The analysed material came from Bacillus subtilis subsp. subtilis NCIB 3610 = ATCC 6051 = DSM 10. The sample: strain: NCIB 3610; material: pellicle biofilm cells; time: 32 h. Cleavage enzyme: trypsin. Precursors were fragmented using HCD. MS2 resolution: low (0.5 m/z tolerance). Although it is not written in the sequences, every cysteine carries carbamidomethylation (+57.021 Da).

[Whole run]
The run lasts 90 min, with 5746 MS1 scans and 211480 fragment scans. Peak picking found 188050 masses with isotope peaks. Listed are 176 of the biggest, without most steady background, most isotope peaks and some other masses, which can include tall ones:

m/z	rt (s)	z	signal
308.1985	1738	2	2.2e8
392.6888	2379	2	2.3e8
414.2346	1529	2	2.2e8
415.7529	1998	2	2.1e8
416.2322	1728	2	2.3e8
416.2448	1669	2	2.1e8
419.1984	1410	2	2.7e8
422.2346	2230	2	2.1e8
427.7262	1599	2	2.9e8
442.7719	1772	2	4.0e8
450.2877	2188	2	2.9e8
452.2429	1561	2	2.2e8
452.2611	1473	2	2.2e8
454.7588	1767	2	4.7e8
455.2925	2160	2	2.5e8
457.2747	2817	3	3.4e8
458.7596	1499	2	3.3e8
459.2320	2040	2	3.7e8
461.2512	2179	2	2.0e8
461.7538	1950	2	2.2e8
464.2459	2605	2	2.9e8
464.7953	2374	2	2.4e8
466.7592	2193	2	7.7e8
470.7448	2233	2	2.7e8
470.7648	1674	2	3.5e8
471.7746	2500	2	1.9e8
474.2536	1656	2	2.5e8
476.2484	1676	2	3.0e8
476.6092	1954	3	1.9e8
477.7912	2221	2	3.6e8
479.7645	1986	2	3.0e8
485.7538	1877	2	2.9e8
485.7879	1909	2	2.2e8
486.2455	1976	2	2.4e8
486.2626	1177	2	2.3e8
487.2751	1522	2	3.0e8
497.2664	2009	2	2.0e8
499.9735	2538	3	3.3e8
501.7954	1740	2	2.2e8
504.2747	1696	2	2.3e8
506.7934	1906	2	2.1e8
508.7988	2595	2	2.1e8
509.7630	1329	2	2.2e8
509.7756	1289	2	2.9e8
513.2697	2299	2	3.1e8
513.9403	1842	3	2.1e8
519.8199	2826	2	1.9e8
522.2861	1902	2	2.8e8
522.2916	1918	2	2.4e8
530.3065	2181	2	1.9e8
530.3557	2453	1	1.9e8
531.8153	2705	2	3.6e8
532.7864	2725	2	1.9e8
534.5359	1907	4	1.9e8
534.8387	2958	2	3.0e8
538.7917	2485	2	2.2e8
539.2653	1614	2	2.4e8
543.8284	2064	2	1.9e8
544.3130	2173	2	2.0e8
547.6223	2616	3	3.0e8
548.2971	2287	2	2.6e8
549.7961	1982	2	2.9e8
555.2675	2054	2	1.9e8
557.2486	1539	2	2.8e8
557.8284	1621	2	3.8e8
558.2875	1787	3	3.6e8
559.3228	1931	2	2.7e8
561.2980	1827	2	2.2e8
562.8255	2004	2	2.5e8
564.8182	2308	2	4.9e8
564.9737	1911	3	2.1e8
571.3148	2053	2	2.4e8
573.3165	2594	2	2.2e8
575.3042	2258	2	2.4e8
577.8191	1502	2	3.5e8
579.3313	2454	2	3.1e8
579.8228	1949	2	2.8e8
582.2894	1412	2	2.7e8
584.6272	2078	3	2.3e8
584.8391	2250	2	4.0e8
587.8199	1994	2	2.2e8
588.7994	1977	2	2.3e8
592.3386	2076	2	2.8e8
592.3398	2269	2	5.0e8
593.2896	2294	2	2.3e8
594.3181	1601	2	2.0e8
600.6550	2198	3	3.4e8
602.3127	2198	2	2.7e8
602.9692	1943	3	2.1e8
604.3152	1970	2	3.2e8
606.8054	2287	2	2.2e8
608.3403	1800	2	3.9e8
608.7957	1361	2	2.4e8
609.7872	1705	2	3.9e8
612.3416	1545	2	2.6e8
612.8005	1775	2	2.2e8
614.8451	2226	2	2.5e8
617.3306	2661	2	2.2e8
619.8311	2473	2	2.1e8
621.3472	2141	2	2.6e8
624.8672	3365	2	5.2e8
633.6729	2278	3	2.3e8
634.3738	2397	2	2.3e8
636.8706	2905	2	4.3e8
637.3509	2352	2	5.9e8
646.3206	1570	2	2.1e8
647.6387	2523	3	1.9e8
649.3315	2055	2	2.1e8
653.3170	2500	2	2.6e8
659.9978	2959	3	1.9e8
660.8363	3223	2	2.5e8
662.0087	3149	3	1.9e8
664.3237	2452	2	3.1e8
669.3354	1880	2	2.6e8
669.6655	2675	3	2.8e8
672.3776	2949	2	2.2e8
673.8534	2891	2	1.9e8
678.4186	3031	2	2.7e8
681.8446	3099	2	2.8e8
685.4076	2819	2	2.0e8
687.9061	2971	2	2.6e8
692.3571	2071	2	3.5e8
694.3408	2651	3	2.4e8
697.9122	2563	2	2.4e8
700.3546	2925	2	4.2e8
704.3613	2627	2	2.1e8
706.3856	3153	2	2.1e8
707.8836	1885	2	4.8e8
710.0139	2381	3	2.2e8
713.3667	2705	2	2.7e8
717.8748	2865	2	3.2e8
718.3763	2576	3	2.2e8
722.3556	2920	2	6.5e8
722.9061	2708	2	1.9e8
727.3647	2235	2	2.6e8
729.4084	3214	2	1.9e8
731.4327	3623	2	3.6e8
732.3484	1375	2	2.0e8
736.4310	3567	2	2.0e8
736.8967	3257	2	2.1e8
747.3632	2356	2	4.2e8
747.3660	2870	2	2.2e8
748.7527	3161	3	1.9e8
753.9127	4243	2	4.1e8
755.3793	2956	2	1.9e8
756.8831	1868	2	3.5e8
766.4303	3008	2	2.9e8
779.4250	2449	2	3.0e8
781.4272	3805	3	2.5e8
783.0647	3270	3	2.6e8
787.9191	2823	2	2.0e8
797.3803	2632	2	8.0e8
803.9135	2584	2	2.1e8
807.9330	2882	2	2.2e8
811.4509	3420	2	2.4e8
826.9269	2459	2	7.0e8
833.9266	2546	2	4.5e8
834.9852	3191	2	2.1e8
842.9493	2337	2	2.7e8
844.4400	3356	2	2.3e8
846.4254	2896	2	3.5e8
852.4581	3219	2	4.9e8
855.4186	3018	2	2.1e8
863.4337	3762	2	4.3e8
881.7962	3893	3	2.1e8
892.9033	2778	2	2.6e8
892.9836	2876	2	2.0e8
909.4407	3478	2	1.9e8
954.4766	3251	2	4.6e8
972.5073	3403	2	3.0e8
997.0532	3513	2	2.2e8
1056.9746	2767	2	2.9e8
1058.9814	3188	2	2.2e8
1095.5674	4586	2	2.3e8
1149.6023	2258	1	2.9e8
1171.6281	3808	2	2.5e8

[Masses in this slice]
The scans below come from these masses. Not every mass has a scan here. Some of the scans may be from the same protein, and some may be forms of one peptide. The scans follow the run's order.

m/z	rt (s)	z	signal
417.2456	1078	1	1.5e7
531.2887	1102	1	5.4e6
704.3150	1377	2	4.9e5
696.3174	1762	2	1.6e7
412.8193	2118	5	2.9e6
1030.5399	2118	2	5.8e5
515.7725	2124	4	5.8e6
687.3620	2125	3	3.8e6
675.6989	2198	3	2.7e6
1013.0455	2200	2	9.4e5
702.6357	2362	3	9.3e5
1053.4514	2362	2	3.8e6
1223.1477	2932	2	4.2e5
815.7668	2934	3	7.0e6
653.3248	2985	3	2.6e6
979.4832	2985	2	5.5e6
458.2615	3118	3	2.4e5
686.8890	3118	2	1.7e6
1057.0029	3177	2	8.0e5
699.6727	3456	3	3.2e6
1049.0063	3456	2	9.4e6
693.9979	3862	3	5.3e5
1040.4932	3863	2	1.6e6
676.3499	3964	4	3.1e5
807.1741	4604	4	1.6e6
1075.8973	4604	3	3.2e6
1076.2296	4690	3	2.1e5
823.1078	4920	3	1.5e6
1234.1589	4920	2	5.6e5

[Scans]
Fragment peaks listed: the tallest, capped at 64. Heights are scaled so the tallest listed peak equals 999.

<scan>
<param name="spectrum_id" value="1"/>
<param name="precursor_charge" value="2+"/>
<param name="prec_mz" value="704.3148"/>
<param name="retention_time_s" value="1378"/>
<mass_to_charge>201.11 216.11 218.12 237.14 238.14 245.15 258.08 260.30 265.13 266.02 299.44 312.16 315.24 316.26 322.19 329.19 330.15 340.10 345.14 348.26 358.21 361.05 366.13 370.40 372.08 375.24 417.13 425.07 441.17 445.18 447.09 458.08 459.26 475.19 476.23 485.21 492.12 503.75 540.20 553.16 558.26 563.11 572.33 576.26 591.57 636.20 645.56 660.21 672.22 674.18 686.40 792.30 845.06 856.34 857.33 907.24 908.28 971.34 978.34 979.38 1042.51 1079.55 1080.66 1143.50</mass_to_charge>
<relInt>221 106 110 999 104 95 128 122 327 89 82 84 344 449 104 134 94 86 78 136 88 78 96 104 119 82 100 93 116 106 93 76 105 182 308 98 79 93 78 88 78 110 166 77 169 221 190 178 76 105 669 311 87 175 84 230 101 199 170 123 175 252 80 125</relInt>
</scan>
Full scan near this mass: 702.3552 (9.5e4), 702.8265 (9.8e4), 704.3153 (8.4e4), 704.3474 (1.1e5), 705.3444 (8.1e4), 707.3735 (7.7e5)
Match: TYTADGYSQVM(+15.99)R [0.99]
Marked peaks: 237.14 [a(2)]; 265.13 [b(2)]; 322.19 [y(2)]; 366.13 [b(3)]; 572.33 [y(10)++]; 636.20 [y(5)]; 856.34 [y(7)]; 857.33 [y(7) isotope]; 971.34 [y(8)]; 1042.51 [y(9)]; 1143.50 [y(10)]

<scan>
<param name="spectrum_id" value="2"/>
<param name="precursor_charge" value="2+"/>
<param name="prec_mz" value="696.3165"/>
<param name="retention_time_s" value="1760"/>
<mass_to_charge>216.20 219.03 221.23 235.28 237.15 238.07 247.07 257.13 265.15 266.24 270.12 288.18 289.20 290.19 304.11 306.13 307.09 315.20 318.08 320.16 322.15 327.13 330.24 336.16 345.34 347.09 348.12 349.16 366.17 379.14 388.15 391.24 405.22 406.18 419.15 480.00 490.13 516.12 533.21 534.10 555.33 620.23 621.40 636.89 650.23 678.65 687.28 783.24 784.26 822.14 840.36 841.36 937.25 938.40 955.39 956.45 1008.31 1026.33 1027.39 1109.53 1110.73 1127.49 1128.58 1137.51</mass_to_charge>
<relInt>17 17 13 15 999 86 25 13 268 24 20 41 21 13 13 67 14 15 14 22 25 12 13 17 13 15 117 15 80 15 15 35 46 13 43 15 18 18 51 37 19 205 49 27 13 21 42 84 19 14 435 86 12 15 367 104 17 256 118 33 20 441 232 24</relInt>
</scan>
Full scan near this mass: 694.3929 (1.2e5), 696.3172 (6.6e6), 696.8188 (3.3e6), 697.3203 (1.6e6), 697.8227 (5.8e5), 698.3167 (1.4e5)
Against scan 1, the neutral mass is about 16.00 Da lighter. Recurring here: that scan's b(2) and b(3). Moved by the same mass: scan 1's y(2) to 306.13, y(5) to 620.23, y(7) to 840.36, y(8) to 955.39, y(9) to 1026.33.
Match: TYTADGYSQVMR [0.99]
Marked peaks: 237.15 [a(2)]; 247.07 [b(2)-H2O]; 265.15 [b(2)]; 288.18 [y(2)-H2O]; 306.13 [y(2)]; 348.12 [b(3)-H2O]; 366.17 [b(3)]; 405.22 [y(3)]; 406.18 [y(3) isotope]; 419.15 [b(4)-H2O]; 533.21 [y(4)]; 620.23 [y(5)]; 621.40 [y(5) isotope]; 636.89 [y(11)-H2O++]; 687.28 [precursor-H2O++]; 783.24 [y(6)]; 784.26 [y(6) isotope]; 840.36 [y(7)]; 841.36 [y(7) isotope]; 955.39 [y(8)]; 956.45 [y(8) isotope]; 1026.33 [y(9)]; 1027.39 [y(9) isotope]; 1109.53 [y(10)-H2O]; 1127.49 [y(10)]; 1128.58 [y(10) isotope]

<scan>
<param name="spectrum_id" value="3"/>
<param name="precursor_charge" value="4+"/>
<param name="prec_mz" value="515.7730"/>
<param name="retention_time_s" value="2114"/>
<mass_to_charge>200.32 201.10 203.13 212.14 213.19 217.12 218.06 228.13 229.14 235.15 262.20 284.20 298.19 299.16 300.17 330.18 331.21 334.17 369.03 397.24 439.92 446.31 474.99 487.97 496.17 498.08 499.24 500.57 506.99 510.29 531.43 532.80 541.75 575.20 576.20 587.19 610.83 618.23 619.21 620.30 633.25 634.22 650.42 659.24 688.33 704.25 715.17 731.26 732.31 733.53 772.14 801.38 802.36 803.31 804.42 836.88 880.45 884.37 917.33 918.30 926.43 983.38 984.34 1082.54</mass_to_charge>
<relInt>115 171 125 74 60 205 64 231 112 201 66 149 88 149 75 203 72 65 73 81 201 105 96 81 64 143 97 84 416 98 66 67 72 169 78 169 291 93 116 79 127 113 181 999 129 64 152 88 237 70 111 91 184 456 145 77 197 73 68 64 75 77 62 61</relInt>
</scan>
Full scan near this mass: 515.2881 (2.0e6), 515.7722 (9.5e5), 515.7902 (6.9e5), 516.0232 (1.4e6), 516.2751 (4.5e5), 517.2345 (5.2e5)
Match: TTVSELLPHVVNHGTYHR [0.99]
Marked peaks: 203.13 [b(2)]; 284.20 [b(3)-H2O]; 439.92 [y(11)+++]; 532.80 [y(9)-H2O++]; 541.75 [y(9)++]; 587.19 [y(15)+++]; 633.25 [y(5)]; 659.24 [y(11)++]; 772.14 [y(13)++]; 880.45 [y(15)++]; 884.37 [y(7)]; 983.38 [y(8)]; 1082.54 [y(9)]

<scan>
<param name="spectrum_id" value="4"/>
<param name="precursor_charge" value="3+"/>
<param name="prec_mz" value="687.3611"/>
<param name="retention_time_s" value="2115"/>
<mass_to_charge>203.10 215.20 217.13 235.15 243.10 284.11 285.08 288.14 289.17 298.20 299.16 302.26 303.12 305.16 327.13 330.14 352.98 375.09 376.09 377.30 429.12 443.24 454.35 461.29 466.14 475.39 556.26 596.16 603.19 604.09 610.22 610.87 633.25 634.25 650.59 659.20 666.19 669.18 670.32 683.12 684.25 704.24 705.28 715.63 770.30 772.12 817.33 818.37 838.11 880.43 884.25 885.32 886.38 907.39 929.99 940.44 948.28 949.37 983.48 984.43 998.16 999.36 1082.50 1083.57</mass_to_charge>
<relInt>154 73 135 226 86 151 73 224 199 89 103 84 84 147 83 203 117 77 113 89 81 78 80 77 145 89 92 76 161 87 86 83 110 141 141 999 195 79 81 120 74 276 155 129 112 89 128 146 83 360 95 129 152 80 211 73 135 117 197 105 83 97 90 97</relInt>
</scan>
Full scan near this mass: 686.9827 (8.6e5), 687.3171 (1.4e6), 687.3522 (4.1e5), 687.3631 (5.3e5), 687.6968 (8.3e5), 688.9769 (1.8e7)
The same neutral mass as scan 3, at another charge and at about the same time. Shared peaks include scan 3's b(2), y(5), y(7), y(8), y(9), y(11)++, y(13)++ and y(15)++.
Match: TTVSELLPHVVNHGTYHR [0.99]
Marked peaks: 203.10 [b(2)]; 284.11 [b(3)-H2O]; 302.26 [b(3)]; 475.39 [y(3)]; 610.22 [y(10)++]; 633.25 [y(5)]; 659.20 [y(11)++]; 715.63 [y(12)++]; 770.30 [y(6)]; 772.12 [y(13)++]; 880.43 [y(15)++]; 884.25 [y(7)]; 983.48 [y(8)]; 984.43 [y(8) isotope]; 1082.50 [y(9)]

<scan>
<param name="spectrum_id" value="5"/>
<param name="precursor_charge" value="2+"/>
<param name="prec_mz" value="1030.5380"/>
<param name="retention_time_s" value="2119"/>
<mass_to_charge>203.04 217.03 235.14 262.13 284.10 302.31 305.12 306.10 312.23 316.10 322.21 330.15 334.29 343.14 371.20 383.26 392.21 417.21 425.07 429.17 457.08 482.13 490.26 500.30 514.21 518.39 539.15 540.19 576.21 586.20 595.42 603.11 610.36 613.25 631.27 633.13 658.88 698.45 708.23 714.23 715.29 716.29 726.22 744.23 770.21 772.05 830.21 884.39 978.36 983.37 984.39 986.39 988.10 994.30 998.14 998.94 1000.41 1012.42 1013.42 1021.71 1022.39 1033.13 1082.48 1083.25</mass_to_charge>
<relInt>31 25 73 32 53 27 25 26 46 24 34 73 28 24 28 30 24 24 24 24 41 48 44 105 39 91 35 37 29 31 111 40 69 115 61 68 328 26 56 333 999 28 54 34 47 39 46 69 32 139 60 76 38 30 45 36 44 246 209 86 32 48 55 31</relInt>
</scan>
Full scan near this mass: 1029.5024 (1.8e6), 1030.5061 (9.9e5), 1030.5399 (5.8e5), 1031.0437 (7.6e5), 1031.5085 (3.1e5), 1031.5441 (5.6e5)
The same neutral mass as scan 4, at another charge and at about the same time. The peaks in common include that scan's b(2), y(7), y(8), y(9), y(11)++ and y(12)++.
Match: TTVSELLPHVVNHGTYHR [0.99]
Marked peaks: 203.04 [b(2)]; 284.10 [b(3)-H2O]; 312.23 [y(2)]; 371.20 [b(4)-H2O]; 500.30 [b(5)-H2O]; 576.21 [y(4)]; 613.25 [b(6)-H2O]; 631.27 [b(6)]; 658.88 [y(11)++]; 714.23 [b(13)++]; 715.29 [y(12)++]; 884.39 [y(7)]; 983.37 [y(8)]; 984.39 [y(8) isotope]; 1021.71 [precursor-H2O++]; 1082.48 [y(9)]

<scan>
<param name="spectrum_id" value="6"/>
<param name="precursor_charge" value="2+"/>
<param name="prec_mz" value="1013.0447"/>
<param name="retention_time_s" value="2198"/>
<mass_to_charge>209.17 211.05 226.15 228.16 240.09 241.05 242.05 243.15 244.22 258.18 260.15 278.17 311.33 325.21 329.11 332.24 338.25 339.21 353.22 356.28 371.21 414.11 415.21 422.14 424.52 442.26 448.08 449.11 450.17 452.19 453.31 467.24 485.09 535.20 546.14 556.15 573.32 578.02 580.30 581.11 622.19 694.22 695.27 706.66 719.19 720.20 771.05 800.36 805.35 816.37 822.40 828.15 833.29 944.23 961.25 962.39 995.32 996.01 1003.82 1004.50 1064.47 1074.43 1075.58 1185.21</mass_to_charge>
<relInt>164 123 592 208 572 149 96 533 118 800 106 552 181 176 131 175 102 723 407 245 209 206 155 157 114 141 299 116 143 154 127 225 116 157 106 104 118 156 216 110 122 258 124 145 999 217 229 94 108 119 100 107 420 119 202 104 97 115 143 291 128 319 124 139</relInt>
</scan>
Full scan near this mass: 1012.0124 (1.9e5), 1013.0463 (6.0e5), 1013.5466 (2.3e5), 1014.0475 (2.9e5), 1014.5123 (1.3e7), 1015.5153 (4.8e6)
Match: EQLNKPLQIQNPSSGIMK [0.99]
Marked peaks: 240.09 [b(2)-H2O]; 258.18 [b(2)]; 278.17 [y(2)]; 353.22 [b(3)-H2O]; 371.21 [b(3)]; 448.08 [y(4)]; 449.11 [y(4) isotope]; 467.24 [b(4)-H2O]; 485.09 [b(4)]; 535.20 [y(5)]; 622.19 [y(6)]; 719.19 [y(7)]; 720.20 [y(7) isotope]; 771.05 [y(14)++]; 805.35 [b(7)-H2O]; 816.37 [y(8)-NH3]; 833.29 [y(8)]; 961.25 [y(9)]; 962.39 [y(9) isotope]; 1003.82 [precursor-H2O++]; 1064.47 [b(9)]; 1074.43 [y(10)]; 1075.58 [y(10) isotope]

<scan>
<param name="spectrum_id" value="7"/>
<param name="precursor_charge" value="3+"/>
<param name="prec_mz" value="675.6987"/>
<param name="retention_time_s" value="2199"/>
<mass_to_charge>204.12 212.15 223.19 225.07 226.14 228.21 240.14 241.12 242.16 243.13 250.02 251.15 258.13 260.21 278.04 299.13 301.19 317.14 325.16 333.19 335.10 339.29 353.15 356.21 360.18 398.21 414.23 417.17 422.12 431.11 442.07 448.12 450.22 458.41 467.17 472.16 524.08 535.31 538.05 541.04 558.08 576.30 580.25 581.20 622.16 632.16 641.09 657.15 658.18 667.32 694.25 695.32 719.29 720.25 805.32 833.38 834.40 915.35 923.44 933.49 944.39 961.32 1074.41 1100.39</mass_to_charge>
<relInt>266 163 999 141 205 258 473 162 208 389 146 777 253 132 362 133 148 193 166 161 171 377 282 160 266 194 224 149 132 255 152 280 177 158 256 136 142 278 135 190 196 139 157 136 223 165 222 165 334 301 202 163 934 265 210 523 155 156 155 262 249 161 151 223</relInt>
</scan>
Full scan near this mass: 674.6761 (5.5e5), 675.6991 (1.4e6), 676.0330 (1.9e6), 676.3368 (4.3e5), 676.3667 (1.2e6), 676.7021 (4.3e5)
The same neutral mass as scan 6, at another charge and at about the same time. Recurring here: scan 6's y(2), y(4), y(5), y(6), y(7), y(8), y(9) and y(10).
Match: EQLNKPLQIQNPSSGIMK [0.99]
Marked peaks: 240.14 [b(2)-H2O]; 243.13 [b(4)++]; 258.13 [b(2)]; 278.04 [y(2)]; 353.15 [b(3)-H2O]; 360.18 [y(7)++]; 417.17 [y(8)++]; 448.12 [y(4)]; 535.31 [y(5)]; 538.05 [y(10)++]; 622.16 [y(6)]; 658.18 [y(12)++]; 719.29 [y(7)]; 720.25 [y(7) isotope]; 805.32 [b(7)-H2O]; 833.38 [y(8)]; 834.40 [y(8) isotope]; 933.49 [b(8)-H2O]; 961.32 [y(9)]; 1074.41 [y(10)]

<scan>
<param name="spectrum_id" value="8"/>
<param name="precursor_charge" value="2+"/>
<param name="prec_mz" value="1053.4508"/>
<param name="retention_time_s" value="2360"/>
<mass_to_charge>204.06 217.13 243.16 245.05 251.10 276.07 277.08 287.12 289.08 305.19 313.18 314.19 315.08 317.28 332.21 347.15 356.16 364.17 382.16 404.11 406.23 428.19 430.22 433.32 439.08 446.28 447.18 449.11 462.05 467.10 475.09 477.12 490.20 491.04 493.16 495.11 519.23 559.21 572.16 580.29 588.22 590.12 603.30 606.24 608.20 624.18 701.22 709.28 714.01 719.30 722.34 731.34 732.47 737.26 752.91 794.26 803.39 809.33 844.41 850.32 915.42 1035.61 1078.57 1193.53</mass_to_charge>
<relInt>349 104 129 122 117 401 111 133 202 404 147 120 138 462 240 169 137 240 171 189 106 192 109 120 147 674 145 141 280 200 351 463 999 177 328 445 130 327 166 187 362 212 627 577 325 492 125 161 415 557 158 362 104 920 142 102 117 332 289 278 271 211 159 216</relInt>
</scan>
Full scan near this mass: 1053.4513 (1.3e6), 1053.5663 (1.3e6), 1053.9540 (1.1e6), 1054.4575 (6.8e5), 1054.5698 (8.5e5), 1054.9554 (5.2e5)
Match: GACDADYCDYALQIGQTGK [0.99]
Marked peaks: 204.06 [y(2)]; 287.12 [y(3)-H2O]; 289.08 [b(3)]; 305.19 [y(3)]; 404.11 [b(4)]; 433.32 [y(4)]; 475.09 [b(5)]; 490.20 [y(5)]; 491.04 [y(5) isotope]; 572.16 [b(6)-H2O]; 590.12 [b(6)]; 603.30 [y(6)]; 731.34 [y(7)]; 732.47 [y(7) isotope]; 844.41 [y(8)]; 915.42 [y(9)]; 1078.57 [y(10)]; 1193.53 [y(11)]

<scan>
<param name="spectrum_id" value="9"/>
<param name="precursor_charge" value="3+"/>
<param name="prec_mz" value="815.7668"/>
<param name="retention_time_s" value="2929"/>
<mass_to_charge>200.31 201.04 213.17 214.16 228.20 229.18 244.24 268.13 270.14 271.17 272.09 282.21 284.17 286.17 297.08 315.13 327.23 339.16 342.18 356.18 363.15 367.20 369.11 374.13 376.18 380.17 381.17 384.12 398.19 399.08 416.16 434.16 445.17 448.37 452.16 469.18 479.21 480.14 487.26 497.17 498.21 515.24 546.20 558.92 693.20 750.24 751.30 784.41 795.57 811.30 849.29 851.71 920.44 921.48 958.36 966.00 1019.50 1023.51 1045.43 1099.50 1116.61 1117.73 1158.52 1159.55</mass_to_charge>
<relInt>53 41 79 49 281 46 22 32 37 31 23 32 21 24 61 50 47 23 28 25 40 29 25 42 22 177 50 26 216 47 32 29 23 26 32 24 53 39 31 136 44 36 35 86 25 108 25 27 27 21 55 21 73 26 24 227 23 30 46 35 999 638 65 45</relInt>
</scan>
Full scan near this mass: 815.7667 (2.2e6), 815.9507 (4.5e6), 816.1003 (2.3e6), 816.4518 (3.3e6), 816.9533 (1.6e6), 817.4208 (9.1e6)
Match: VISTDPMIFATIRPNNIQASEK [0.90]
Marked peaks: 213.17 [b(2)]; 363.15 [y(3)]; 434.16 [y(4)]; 851.71 [y(15)++]; 966.00 [y(17)++]; 1116.61 [y(20)++]

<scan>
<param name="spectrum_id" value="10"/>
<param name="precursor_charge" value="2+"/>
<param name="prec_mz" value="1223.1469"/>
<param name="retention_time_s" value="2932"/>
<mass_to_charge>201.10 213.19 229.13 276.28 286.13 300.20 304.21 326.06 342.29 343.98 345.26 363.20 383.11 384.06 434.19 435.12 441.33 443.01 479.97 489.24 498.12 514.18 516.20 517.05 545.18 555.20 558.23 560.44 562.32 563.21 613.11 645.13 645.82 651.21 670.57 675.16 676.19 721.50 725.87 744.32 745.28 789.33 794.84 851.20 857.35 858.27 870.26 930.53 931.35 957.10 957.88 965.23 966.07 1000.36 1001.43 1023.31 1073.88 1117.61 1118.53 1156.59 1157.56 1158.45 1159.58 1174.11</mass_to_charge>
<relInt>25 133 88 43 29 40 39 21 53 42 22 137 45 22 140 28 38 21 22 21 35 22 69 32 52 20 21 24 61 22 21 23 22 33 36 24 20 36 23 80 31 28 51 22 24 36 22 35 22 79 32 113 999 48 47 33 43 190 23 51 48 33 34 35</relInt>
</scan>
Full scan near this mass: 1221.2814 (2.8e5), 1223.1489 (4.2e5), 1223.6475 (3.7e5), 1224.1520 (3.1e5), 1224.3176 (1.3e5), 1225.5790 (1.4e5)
Same neutral mass as scan 9, at another charge and at about the same time. Shared peaks include that scan's b(2), y(3) and y(4).
Match: VISTDPMIFATIRPNNIQASEK [0.99]
Marked peaks: 213.19 [b(2)]; 276.28 [y(2)]; 300.20 [b(3)]; 345.26 [y(3)-H2O]; 363.20 [y(3)]; 434.19 [y(4)]; 435.12 [y(4) isotope]; 516.20 [b(5)]; 517.05 [b(5) isotope]; 562.32 [y(5)]; 563.21 [y(5) isotope]; 744.32 [b(7)]; 745.28 [b(7) isotope]; 789.33 [y(7)]; 857.35 [b(8)]; 965.23 [y(17)++]; 1156.59 [y(10)]

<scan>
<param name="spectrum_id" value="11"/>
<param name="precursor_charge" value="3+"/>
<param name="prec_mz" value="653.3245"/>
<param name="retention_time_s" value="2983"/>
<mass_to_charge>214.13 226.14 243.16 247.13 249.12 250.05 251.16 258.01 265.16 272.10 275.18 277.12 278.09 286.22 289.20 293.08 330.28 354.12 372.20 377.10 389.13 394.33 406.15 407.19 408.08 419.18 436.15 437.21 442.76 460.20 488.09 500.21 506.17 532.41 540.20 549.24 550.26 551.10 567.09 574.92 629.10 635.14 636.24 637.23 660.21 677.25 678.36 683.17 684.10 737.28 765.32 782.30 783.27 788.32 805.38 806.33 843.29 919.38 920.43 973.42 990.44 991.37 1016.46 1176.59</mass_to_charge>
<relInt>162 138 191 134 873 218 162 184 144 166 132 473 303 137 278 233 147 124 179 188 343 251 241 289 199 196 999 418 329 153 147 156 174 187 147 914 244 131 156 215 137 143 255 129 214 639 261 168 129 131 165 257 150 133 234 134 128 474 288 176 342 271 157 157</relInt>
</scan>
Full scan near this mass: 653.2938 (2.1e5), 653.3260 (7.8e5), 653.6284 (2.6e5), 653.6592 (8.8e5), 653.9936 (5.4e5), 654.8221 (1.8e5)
Match: LYEYNVWANQQIFNR [0.99]
Marked peaks: 249.12 [a(2)]; 272.10 [y(2)-NH3]; 275.18 [y(4)++]; 277.12 [b(2)]; 289.20 [y(2)]; 406.15 [b(3)]; 419.18 [y(3)-NH3]; 436.15 [y(3)]; 460.20 [y(7)++]; 549.24 [y(4)]; 550.26 [y(4) isotope]; 677.25 [y(5)]; 678.36 [y(5) isotope]; 683.17 [b(5)]; 765.32 [b(6)-NH3]; 782.30 [b(6)]; 783.27 [b(6) isotope]; 788.32 [y(6)-NH3]; 805.38 [y(6)]; 806.33 [y(6) isotope]; 919.38 [y(7)]; 920.43 [y(7) isotope]; 973.42 [y(8)-NH3]; 990.44 [y(8)]; 991.37 [y(8) isotope]; 1176.59 [y(9)]

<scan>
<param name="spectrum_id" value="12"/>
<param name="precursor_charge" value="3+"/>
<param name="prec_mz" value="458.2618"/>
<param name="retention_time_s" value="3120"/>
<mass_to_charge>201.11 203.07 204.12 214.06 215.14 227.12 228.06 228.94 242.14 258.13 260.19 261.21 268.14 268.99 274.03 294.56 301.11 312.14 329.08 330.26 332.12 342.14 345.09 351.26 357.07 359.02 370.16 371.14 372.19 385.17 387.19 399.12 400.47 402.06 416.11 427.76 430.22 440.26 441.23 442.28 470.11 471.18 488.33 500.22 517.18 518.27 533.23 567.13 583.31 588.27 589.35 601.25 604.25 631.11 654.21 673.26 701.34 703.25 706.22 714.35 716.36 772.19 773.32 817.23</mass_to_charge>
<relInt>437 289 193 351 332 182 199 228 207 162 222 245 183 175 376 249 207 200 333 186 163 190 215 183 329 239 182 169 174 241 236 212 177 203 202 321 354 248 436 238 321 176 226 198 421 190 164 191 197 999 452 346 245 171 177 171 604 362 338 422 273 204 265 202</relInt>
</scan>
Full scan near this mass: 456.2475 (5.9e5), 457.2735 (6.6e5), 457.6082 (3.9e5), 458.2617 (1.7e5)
Match: TLSDALALAEQLK [0.99]
Marked peaks: 242.14 [y(2)-H2O]; 260.19 [y(2)]; 274.03 [a(3)]; 301.11 [b(6)++]; 351.26 [y(6)++]; 370.16 [y(3)-H2O]; 387.19 [y(7)++]; 399.12 [b(4)-H2O]; 500.22 [y(4)-NH3]; 517.18 [y(4)]; 518.27 [y(4) isotope]; 588.27 [y(5)]; 589.35 [y(5) isotope]; 601.25 [b(6)]; 701.34 [y(6)]

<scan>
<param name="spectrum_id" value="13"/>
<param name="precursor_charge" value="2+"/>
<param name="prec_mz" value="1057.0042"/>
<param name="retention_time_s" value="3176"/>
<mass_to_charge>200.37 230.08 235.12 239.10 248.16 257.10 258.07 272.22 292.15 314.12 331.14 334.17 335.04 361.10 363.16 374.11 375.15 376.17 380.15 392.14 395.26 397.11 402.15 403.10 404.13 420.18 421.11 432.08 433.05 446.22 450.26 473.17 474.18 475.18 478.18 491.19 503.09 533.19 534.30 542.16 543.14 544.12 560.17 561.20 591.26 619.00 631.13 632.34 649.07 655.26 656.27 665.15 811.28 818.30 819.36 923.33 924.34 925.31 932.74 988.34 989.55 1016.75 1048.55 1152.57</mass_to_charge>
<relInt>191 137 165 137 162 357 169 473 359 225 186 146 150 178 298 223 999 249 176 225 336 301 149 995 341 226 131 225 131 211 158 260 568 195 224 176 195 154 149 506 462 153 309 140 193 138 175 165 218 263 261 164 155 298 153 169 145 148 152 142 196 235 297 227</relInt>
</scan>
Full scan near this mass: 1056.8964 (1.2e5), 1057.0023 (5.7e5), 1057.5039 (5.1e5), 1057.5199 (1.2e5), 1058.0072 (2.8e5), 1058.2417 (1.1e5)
Match: QAGYASAPTDYGLYLFM(+15.99)TK [0.99]
Marked peaks: 230.08 [y(2)-H2O]; 239.10 [b(3)-H2O]; 248.16 [y(2)]; 257.10 [b(3)]; 392.14 [a(4)]; 395.26 [y(3)]; 402.15 [b(4)-H2O]; 403.10 [b(4)-NH3]; 404.13 [b(4)-NH3 isotope]; 420.18 [b(4)]; 473.17 [b(5)-H2O]; 474.18 [b(5)-NH3]; 475.18 [b(5)-NH3 isotope]; 491.19 [b(5)]; 542.16 [y(4)]; 560.17 [b(6)-H2O]; 631.13 [b(7)-H2O]; 649.07 [b(7)]; 655.26 [y(5)]; 818.30 [y(6)]; 819.36 [y(6) isotope]; 988.34 [y(8)]

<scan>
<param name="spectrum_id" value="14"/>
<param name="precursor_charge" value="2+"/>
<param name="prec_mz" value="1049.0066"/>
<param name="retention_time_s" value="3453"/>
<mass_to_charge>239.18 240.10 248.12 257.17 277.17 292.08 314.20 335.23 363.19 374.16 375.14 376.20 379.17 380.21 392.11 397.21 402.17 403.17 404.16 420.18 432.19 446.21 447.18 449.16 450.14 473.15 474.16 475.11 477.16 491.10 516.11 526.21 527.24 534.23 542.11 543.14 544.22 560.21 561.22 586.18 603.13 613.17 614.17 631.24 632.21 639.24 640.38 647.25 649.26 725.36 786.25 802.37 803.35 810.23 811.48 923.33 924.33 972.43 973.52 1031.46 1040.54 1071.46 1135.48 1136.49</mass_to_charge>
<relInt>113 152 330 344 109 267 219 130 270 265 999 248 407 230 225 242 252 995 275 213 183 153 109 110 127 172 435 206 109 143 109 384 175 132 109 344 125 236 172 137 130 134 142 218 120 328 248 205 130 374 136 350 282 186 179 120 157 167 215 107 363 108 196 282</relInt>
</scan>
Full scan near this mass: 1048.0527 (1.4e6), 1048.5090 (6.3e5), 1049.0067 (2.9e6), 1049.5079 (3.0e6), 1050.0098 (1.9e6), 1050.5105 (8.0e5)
Relative to scan 13, this peptide measures about 16.00 Da lighter. The peaks in common include that scan's b(3), b(4), b(5), b(7) and y(2). Moved by the same mass: scan 13's y(3) to 379.17, y(4) to 526.21, y(5) to 639.24, y(6) to 802.37, y(8) to 972.43.
Match: QAGYASAPTDYGLYLFMTK [0.99]
Marked peaks: 240.10 [b(3)-NH3]; 248.12 [y(2)]; 257.17 [b(3)]; 379.17 [y(3)]; 392.11 [a(4)]; 402.17 [b(4)-H2O]; 403.17 [b(4)-NH3]; 404.16 [b(4)-NH3 isotope]; 420.18 [b(4)]; 473.15 [b(5)-H2O]; 474.16 [b(5)-NH3]; 491.10 [b(5)]; 526.21 [y(4)]; 527.24 [y(4) isotope]; 560.21 [b(6)-H2O]; 631.24 [b(7)-H2O]; 639.24 [y(5)]; 649.26 [b(7)]; 802.37 [y(6)]; 972.43 [y(8)]; 1135.48 [y(9)]

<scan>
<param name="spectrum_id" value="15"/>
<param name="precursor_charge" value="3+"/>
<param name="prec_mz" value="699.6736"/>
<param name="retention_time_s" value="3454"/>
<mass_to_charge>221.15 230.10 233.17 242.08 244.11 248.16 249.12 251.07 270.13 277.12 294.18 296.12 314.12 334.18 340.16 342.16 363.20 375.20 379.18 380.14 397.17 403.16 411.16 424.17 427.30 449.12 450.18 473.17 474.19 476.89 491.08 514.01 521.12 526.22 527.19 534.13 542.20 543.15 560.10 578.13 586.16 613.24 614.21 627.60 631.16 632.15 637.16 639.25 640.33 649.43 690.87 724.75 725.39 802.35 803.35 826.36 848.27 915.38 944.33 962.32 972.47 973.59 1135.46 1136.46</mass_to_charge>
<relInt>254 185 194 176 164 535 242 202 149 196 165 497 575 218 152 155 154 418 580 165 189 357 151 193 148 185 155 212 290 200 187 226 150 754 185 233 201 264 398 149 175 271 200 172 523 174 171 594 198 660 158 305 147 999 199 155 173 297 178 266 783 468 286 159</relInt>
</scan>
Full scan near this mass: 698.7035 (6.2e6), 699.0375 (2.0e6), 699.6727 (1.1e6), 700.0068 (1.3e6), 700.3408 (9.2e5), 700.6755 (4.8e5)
The same neutral mass as scan 14, at another charge and at about the same time. Recurring here: scan 14's b(5), y(2), y(3), y(4), y(5), y(6), y(8) and y(9).
Match: QAGYASAPTDYGLYLFMTK [0.99]
Marked peaks: 230.10 [y(2)-H2O]; 248.16 [y(2)]; 379.18 [y(3)]; 380.14 [y(3) isotope]; 424.17 [b(9)++]; 474.19 [b(5)-NH3]; 491.08 [b(5)]; 526.22 [y(4)]; 527.19 [y(4) isotope]; 578.13 [b(6)]; 639.25 [y(5)]; 640.33 [y(5) isotope]; 724.75 [y(12)++]; 802.35 [y(6)]; 803.35 [y(6) isotope]; 915.38 [y(7)]; 944.33 [b(10)-H2O]; 962.32 [b(10)]; 972.47 [y(8)]; 973.59 [y(8) isotope]; 1135.46 [y(9)]; 1136.46 [y(9) isotope]

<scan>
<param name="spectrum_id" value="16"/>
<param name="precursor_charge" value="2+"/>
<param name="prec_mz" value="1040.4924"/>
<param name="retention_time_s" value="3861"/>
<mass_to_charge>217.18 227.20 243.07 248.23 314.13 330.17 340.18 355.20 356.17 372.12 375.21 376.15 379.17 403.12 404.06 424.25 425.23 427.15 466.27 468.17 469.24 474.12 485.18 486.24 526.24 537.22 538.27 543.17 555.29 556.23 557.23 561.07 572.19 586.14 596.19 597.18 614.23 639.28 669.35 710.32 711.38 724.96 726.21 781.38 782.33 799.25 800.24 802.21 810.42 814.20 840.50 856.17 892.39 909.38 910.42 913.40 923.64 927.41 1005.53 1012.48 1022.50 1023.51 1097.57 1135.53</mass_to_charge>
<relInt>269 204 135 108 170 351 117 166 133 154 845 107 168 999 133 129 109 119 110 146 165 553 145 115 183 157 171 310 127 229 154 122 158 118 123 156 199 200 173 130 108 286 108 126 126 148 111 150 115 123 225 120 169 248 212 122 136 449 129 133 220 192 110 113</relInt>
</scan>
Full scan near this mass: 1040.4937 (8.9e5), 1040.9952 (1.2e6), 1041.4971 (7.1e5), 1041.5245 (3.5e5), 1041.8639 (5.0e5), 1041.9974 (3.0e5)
Relative to scan 14, the neutral mass is about 17.03 Da lighter. Shared peaks include scan 14's y(2), y(3), y(4), y(5) and y(9). Shifted by that mass: that scan's b(4) to 403.12, b(5) to 474.12.
Match: (-17.03)-QAGYASAPTDYGLYLFMTK [0.99]
Marked peaks: 248.23 [y(2)]; 375.21 [a(4)]; 379.17 [y(3)]; 403.12 [b(4)]; 404.06 [b(4) isotope]; 474.12 [b(5)]; 526.24 [y(4)]; 543.17 [b(6)-H2O]; 561.07 [b(6)]; 614.23 [b(7)-H2O]; 639.28 [y(5)]; 724.96 [y(12)++]; 927.41 [b(10)-H2O]; 1135.53 [y(9)]

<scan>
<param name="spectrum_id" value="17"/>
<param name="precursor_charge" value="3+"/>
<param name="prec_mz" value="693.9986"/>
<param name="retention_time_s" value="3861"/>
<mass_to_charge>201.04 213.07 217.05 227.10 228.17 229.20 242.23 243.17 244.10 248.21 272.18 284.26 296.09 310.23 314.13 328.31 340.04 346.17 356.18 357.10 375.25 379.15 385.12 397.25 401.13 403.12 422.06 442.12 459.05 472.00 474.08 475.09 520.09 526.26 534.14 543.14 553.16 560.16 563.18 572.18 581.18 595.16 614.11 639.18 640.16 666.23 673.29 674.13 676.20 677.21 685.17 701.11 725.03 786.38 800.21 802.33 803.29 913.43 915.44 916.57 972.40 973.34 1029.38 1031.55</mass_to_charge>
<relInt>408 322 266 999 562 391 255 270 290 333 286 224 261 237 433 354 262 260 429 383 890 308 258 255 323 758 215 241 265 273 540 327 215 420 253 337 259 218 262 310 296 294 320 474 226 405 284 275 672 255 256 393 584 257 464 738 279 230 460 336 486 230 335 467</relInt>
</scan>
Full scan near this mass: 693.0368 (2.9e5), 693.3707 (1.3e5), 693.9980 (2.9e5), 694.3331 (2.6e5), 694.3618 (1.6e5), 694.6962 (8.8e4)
Same neutral mass as scan 16, in a different charge state and at about the same time. Shared peaks include scan 16's b(4), b(5), y(2), y(3), y(4), y(5) and y(12)++.
Match: (-17.03)-QAGYASAPTDYGLYLFMTK [0.99]
Marked peaks: 248.21 [y(2)]; 379.15 [y(3)]; 385.12 [b(4)-H2O]; 403.12 [b(4)]; 474.08 [b(5)]; 526.26 [y(4)]; 543.14 [b(6)-H2O]; 639.18 [y(5)]; 640.16 [y(5) isotope]; 676.20 [y(11)++]; 725.03 [y(12)++]; 802.33 [y(6)]; 803.29 [y(6) isotope]; 915.44 [y(7)]; 916.57 [y(7) isotope]; 972.40 [y(8)]; 973.34 [y(8) isotope]

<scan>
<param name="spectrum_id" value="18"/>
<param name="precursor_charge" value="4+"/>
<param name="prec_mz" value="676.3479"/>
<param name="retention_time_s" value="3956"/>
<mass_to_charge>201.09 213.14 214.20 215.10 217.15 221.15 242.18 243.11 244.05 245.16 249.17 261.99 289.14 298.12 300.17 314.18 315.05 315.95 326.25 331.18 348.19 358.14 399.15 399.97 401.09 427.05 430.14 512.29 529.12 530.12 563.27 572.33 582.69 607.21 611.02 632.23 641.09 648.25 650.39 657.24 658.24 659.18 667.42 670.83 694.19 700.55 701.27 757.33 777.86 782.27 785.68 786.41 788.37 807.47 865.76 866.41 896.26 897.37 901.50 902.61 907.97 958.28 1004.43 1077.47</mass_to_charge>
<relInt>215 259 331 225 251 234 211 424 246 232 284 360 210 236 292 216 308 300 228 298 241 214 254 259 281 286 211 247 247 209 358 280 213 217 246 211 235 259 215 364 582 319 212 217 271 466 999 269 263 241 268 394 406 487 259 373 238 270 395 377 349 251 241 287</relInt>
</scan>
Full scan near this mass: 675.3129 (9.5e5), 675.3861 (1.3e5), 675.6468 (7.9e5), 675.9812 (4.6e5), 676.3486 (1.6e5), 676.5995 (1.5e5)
Match: VVTPDLYIACGISGAIQHLAGMSNSK [0.99]
Marked peaks: 217.15 [y(2)-NH3]; 300.17 [b(3)]; 331.18 [y(3)-NH3]; 348.19 [y(3)]; 512.29 [b(5)]; 657.24 [y(13)++]; 694.19 [y(7)]; 701.27 [y(14)++]; 757.33 [y(15)++]; 788.37 [b(7)]; 807.47 [y(8)]; 866.41 [y(17)++]; 901.50 [b(8) or y(18)++]; 958.28 [y(19)++]

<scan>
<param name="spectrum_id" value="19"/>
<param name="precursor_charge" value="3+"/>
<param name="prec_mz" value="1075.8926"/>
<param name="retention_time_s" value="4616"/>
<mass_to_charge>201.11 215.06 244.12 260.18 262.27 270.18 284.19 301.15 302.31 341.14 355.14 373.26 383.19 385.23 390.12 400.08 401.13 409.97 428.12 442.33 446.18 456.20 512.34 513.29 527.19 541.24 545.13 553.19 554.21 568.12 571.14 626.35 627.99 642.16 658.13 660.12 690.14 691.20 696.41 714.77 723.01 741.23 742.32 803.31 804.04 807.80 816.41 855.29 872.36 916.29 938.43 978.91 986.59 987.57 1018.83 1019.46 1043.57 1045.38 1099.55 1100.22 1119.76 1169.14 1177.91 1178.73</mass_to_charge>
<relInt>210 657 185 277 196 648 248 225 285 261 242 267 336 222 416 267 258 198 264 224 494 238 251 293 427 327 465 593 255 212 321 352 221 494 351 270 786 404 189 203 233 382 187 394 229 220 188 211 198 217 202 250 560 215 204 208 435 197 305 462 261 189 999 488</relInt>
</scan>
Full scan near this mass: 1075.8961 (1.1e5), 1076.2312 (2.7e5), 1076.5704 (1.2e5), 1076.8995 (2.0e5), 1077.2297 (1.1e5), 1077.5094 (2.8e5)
Match: TISGDGEVIGVLIGENVQSIAQELIHYGADK [0.90]
Marked peaks: 215.06 [b(2)]; 244.12 [y(2)-H2O]; 284.19 [b(3)-H2O]; 341.14 [b(4)-H2O]; 390.12 [y(4)]; 553.19 [y(5)]; 554.21 [y(5) isotope]; 658.13 [y(18)+++]; 660.12 [b(7)]; 690.14 [y(6)]; 691.20 [y(6) isotope]; 723.01 [y(13)++]; 741.23 [b(8)-H2O]; 742.32 [b(8)-H2O isotope]; 803.31 [y(7)]; 872.36 [b(9)]; 916.29 [y(8)]; 986.59 [y(18)++]; 1045.38 [y(9)]; 1099.55 [y(20)++]; 1177.91 [y(22)++]

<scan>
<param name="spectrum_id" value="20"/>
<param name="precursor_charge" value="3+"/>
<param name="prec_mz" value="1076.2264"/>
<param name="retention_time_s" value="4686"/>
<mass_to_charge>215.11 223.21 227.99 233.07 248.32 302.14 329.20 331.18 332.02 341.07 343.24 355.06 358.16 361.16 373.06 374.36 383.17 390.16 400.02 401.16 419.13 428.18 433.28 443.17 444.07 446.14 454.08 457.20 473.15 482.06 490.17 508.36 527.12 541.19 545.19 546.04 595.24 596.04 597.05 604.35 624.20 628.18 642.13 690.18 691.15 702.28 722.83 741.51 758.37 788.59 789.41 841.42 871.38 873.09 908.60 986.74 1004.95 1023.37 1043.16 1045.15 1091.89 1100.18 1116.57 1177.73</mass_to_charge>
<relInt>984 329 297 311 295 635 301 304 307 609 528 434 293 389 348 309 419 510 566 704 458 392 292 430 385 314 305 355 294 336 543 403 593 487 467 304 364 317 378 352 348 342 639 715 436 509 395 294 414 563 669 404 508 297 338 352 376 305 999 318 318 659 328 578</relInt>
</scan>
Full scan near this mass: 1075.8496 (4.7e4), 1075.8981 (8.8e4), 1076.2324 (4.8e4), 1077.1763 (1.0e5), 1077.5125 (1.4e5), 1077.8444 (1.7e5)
Match: TISGDGEVIGVLIGENVQSIAQELIHYGADK as its M+1 isotope [0.60]; TISGDGEVIGVLIGEN(+0.98)VQSIAQELIHYGADK [0.15]; TISGDGEVIGVLIGENVQ(+0.98)SIAQELIHYGADK [0.05]
Marked peaks (best match): 215.11 [b(2)]; 302.14 [b(3)]; 390.16 [y(4)]; 690.18 [y(6)]; 741.51 [b(8)-H2O]; 986.74 [y(18)++]; 1043.16 [y(19)++]; 1177.73 [y(22)++]

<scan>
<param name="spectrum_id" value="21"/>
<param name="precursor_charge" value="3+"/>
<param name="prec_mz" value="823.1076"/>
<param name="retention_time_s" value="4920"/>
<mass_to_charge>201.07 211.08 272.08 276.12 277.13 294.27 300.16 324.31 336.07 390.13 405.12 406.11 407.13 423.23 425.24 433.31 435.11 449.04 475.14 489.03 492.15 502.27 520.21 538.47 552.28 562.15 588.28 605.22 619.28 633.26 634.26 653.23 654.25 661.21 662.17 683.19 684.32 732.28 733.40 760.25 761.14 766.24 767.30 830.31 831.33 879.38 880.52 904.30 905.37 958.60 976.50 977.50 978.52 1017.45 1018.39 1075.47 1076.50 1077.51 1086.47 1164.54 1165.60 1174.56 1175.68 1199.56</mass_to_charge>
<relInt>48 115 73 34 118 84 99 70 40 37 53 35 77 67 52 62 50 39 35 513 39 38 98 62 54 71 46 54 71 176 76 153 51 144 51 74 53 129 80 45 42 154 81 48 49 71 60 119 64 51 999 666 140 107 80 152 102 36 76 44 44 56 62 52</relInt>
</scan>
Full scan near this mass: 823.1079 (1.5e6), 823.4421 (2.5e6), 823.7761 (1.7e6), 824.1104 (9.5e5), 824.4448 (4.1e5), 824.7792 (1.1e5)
Match: IADYGIVGDLFEVVPLLTEEFK [0.99]
Marked peaks: 272.08 [a(3)]; 276.12 [y(2)-H2O]; 277.13 [y(2)-NH3]; 294.27 [y(2)]; 300.16 [b(3)]; 405.12 [y(3)-H2O]; 423.23 [y(3)]; 435.11 [a(4)]; 489.03 [y(8)++]; 492.15 [a(5)]; 520.21 [b(5)]; 552.28 [y(4)]; 605.22 [a(6)]; 633.26 [b(6)]; 634.26 [b(6) isotope]; 653.23 [y(5)]; 654.25 [y(5) isotope]; 732.28 [b(7)]; 733.40 [b(7) isotope]; 766.24 [y(6)]; 767.30 [y(6) isotope]; 879.38 [y(7)]; 904.30 [b(9)]; 905.37 [b(9) isotope]; 976.50 [y(8)]; 977.50 [y(8) isotope]; 1017.45 [b(10)]; 1018.39 [b(10) isotope]; 1075.47 [y(9)]; 1076.50 [y(9) isotope]; 1164.54 [b(11)]; 1174.56 [y(10)]

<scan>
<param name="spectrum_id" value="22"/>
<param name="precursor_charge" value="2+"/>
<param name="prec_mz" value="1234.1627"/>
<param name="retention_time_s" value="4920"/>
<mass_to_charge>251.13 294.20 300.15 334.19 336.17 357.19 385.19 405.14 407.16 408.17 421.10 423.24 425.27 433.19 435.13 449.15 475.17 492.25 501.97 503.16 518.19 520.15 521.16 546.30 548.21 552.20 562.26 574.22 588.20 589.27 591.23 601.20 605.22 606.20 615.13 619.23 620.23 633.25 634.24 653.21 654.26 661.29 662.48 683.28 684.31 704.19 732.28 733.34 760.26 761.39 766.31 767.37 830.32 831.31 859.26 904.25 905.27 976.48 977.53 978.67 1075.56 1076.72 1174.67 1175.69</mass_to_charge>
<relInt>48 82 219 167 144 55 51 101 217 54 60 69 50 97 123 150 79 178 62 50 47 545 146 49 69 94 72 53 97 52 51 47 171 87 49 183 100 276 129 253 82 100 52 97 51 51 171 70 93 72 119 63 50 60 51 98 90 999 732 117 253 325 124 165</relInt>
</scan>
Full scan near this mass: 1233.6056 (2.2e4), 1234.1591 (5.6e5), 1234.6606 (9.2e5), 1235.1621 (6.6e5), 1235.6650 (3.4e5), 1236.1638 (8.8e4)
The same neutral mass as scan 21, in a different charge state and at about the same time. The peaks in common include scan 21's y(2), y(3), y(4), y(5), y(6), y(8), y(9) and y(10).
Match: IADYGIVGDLFEVVPLLTEEFK [0.90]
Marked peaks: 294.20 [y(2)]; 300.15 [b(3)]; 405.14 [y(3)-H2O]; 423.24 [y(3)]; 435.13 [a(4)]; 492.25 [a(5)]; 520.15 [b(5)]; 521.16 [b(5) isotope]; 552.20 [y(4)]; 605.22 [a(6)]; 615.13 [b(6)-H2O]; 633.25 [b(6)]; 634.24 [b(6) isotope]; 653.21 [y(5)]; 654.26 [y(5) isotope]; 732.28 [b(7)]; 733.34 [b(7) isotope]; 766.31 [y(6)]; 767.37 [y(6) isotope]; 904.25 [b(9)]; 976.48 [y(8)]; 977.53 [y(8) isotope]; 1075.56 [y(9)]; 1174.67 [y(10)]

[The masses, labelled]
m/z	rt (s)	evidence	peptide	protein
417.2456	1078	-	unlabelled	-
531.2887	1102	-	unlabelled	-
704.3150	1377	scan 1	TYTADGYSQVM(+15.99)R	etfA
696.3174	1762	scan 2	TYTADGYSQVMR	etfA
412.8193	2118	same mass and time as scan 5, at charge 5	TTVSELLPHVVNHGTYHR	dinB
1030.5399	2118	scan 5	TTVSELLPHVVNHGTYHR	dinB
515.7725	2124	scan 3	TTVSELLPHVVNHGTYHR	dinB
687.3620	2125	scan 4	TTVSELLPHVVNHGTYHR	dinB
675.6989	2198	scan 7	EQLNKPLQIQNPSSGIMK	dinB
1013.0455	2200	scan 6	EQLNKPLQIQNPSSGIMK	dinB
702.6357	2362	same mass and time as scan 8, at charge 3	GACDADYCDYALQIGQTGK	etfA
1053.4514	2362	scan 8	GACDADYCDYALQIGQTGK	etfA
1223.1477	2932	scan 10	VISTDPMIFATIRPNNIQASEK	etfA
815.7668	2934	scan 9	VISTDPMIFATIRPNNIQASEK	etfA
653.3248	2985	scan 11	LYEYNVWANQQIFNR	dinB
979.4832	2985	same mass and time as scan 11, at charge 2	LYEYNVWANQQIFNR	dinB
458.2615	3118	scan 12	TLSDALALAEQLK	dinB
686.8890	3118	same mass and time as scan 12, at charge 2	TLSDALALAEQLK	dinB
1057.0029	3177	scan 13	QAGYASAPTDYGLYLFM(+15.99)TK	dinB
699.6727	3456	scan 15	QAGYASAPTDYGLYLFMTK	dinB
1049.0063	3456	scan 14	QAGYASAPTDYGLYLFMTK	dinB
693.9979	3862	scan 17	(-17.03)-QAGYASAPTDYGLYLFMTK	dinB
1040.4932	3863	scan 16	(-17.03)-QAGYASAPTDYGLYLFMTK	dinB
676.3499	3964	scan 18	VVTPDLYIACGISGAIQHLAGMSNSK	etfA
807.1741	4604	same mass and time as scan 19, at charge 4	TISGDGEVIGVLIGENVQSIAQELIHYGADK	etfA
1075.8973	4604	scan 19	TISGDGEVIGVLIGENVQSIAQELIHYGADK	etfA
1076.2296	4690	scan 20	TISGDGEVIGVLIGENVQSIAQELIHYGADK as its M+1 isotope (uncertain)	etfA, if the peptide is right
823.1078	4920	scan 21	IADYGIVGDLFEVVPLLTEEFK	etfA
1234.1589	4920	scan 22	IADYGIVGDLFEVVPLLTEEFK	etfA

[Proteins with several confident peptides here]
- Scans 1, 2, 8, 9, 10, 18, 19, 21 and 22: 6 peptides of Electron transfer flavoprotein subunit alpha (etfA, P94551). These scans cover residues 29-59, 70-81, 144-165, 238-282 and 298-319 of its 325 residues. Scan 20 may belong here too.
- Scans 3, 4, 5, 6, 7, 11, 12, 13, 14, 15, 16 and 17: 5 peptides of Protein DinB (dinB, Q02886). These scans cover residues 8-22, 64-76, 106-141 and 150-168 of its 172 residues.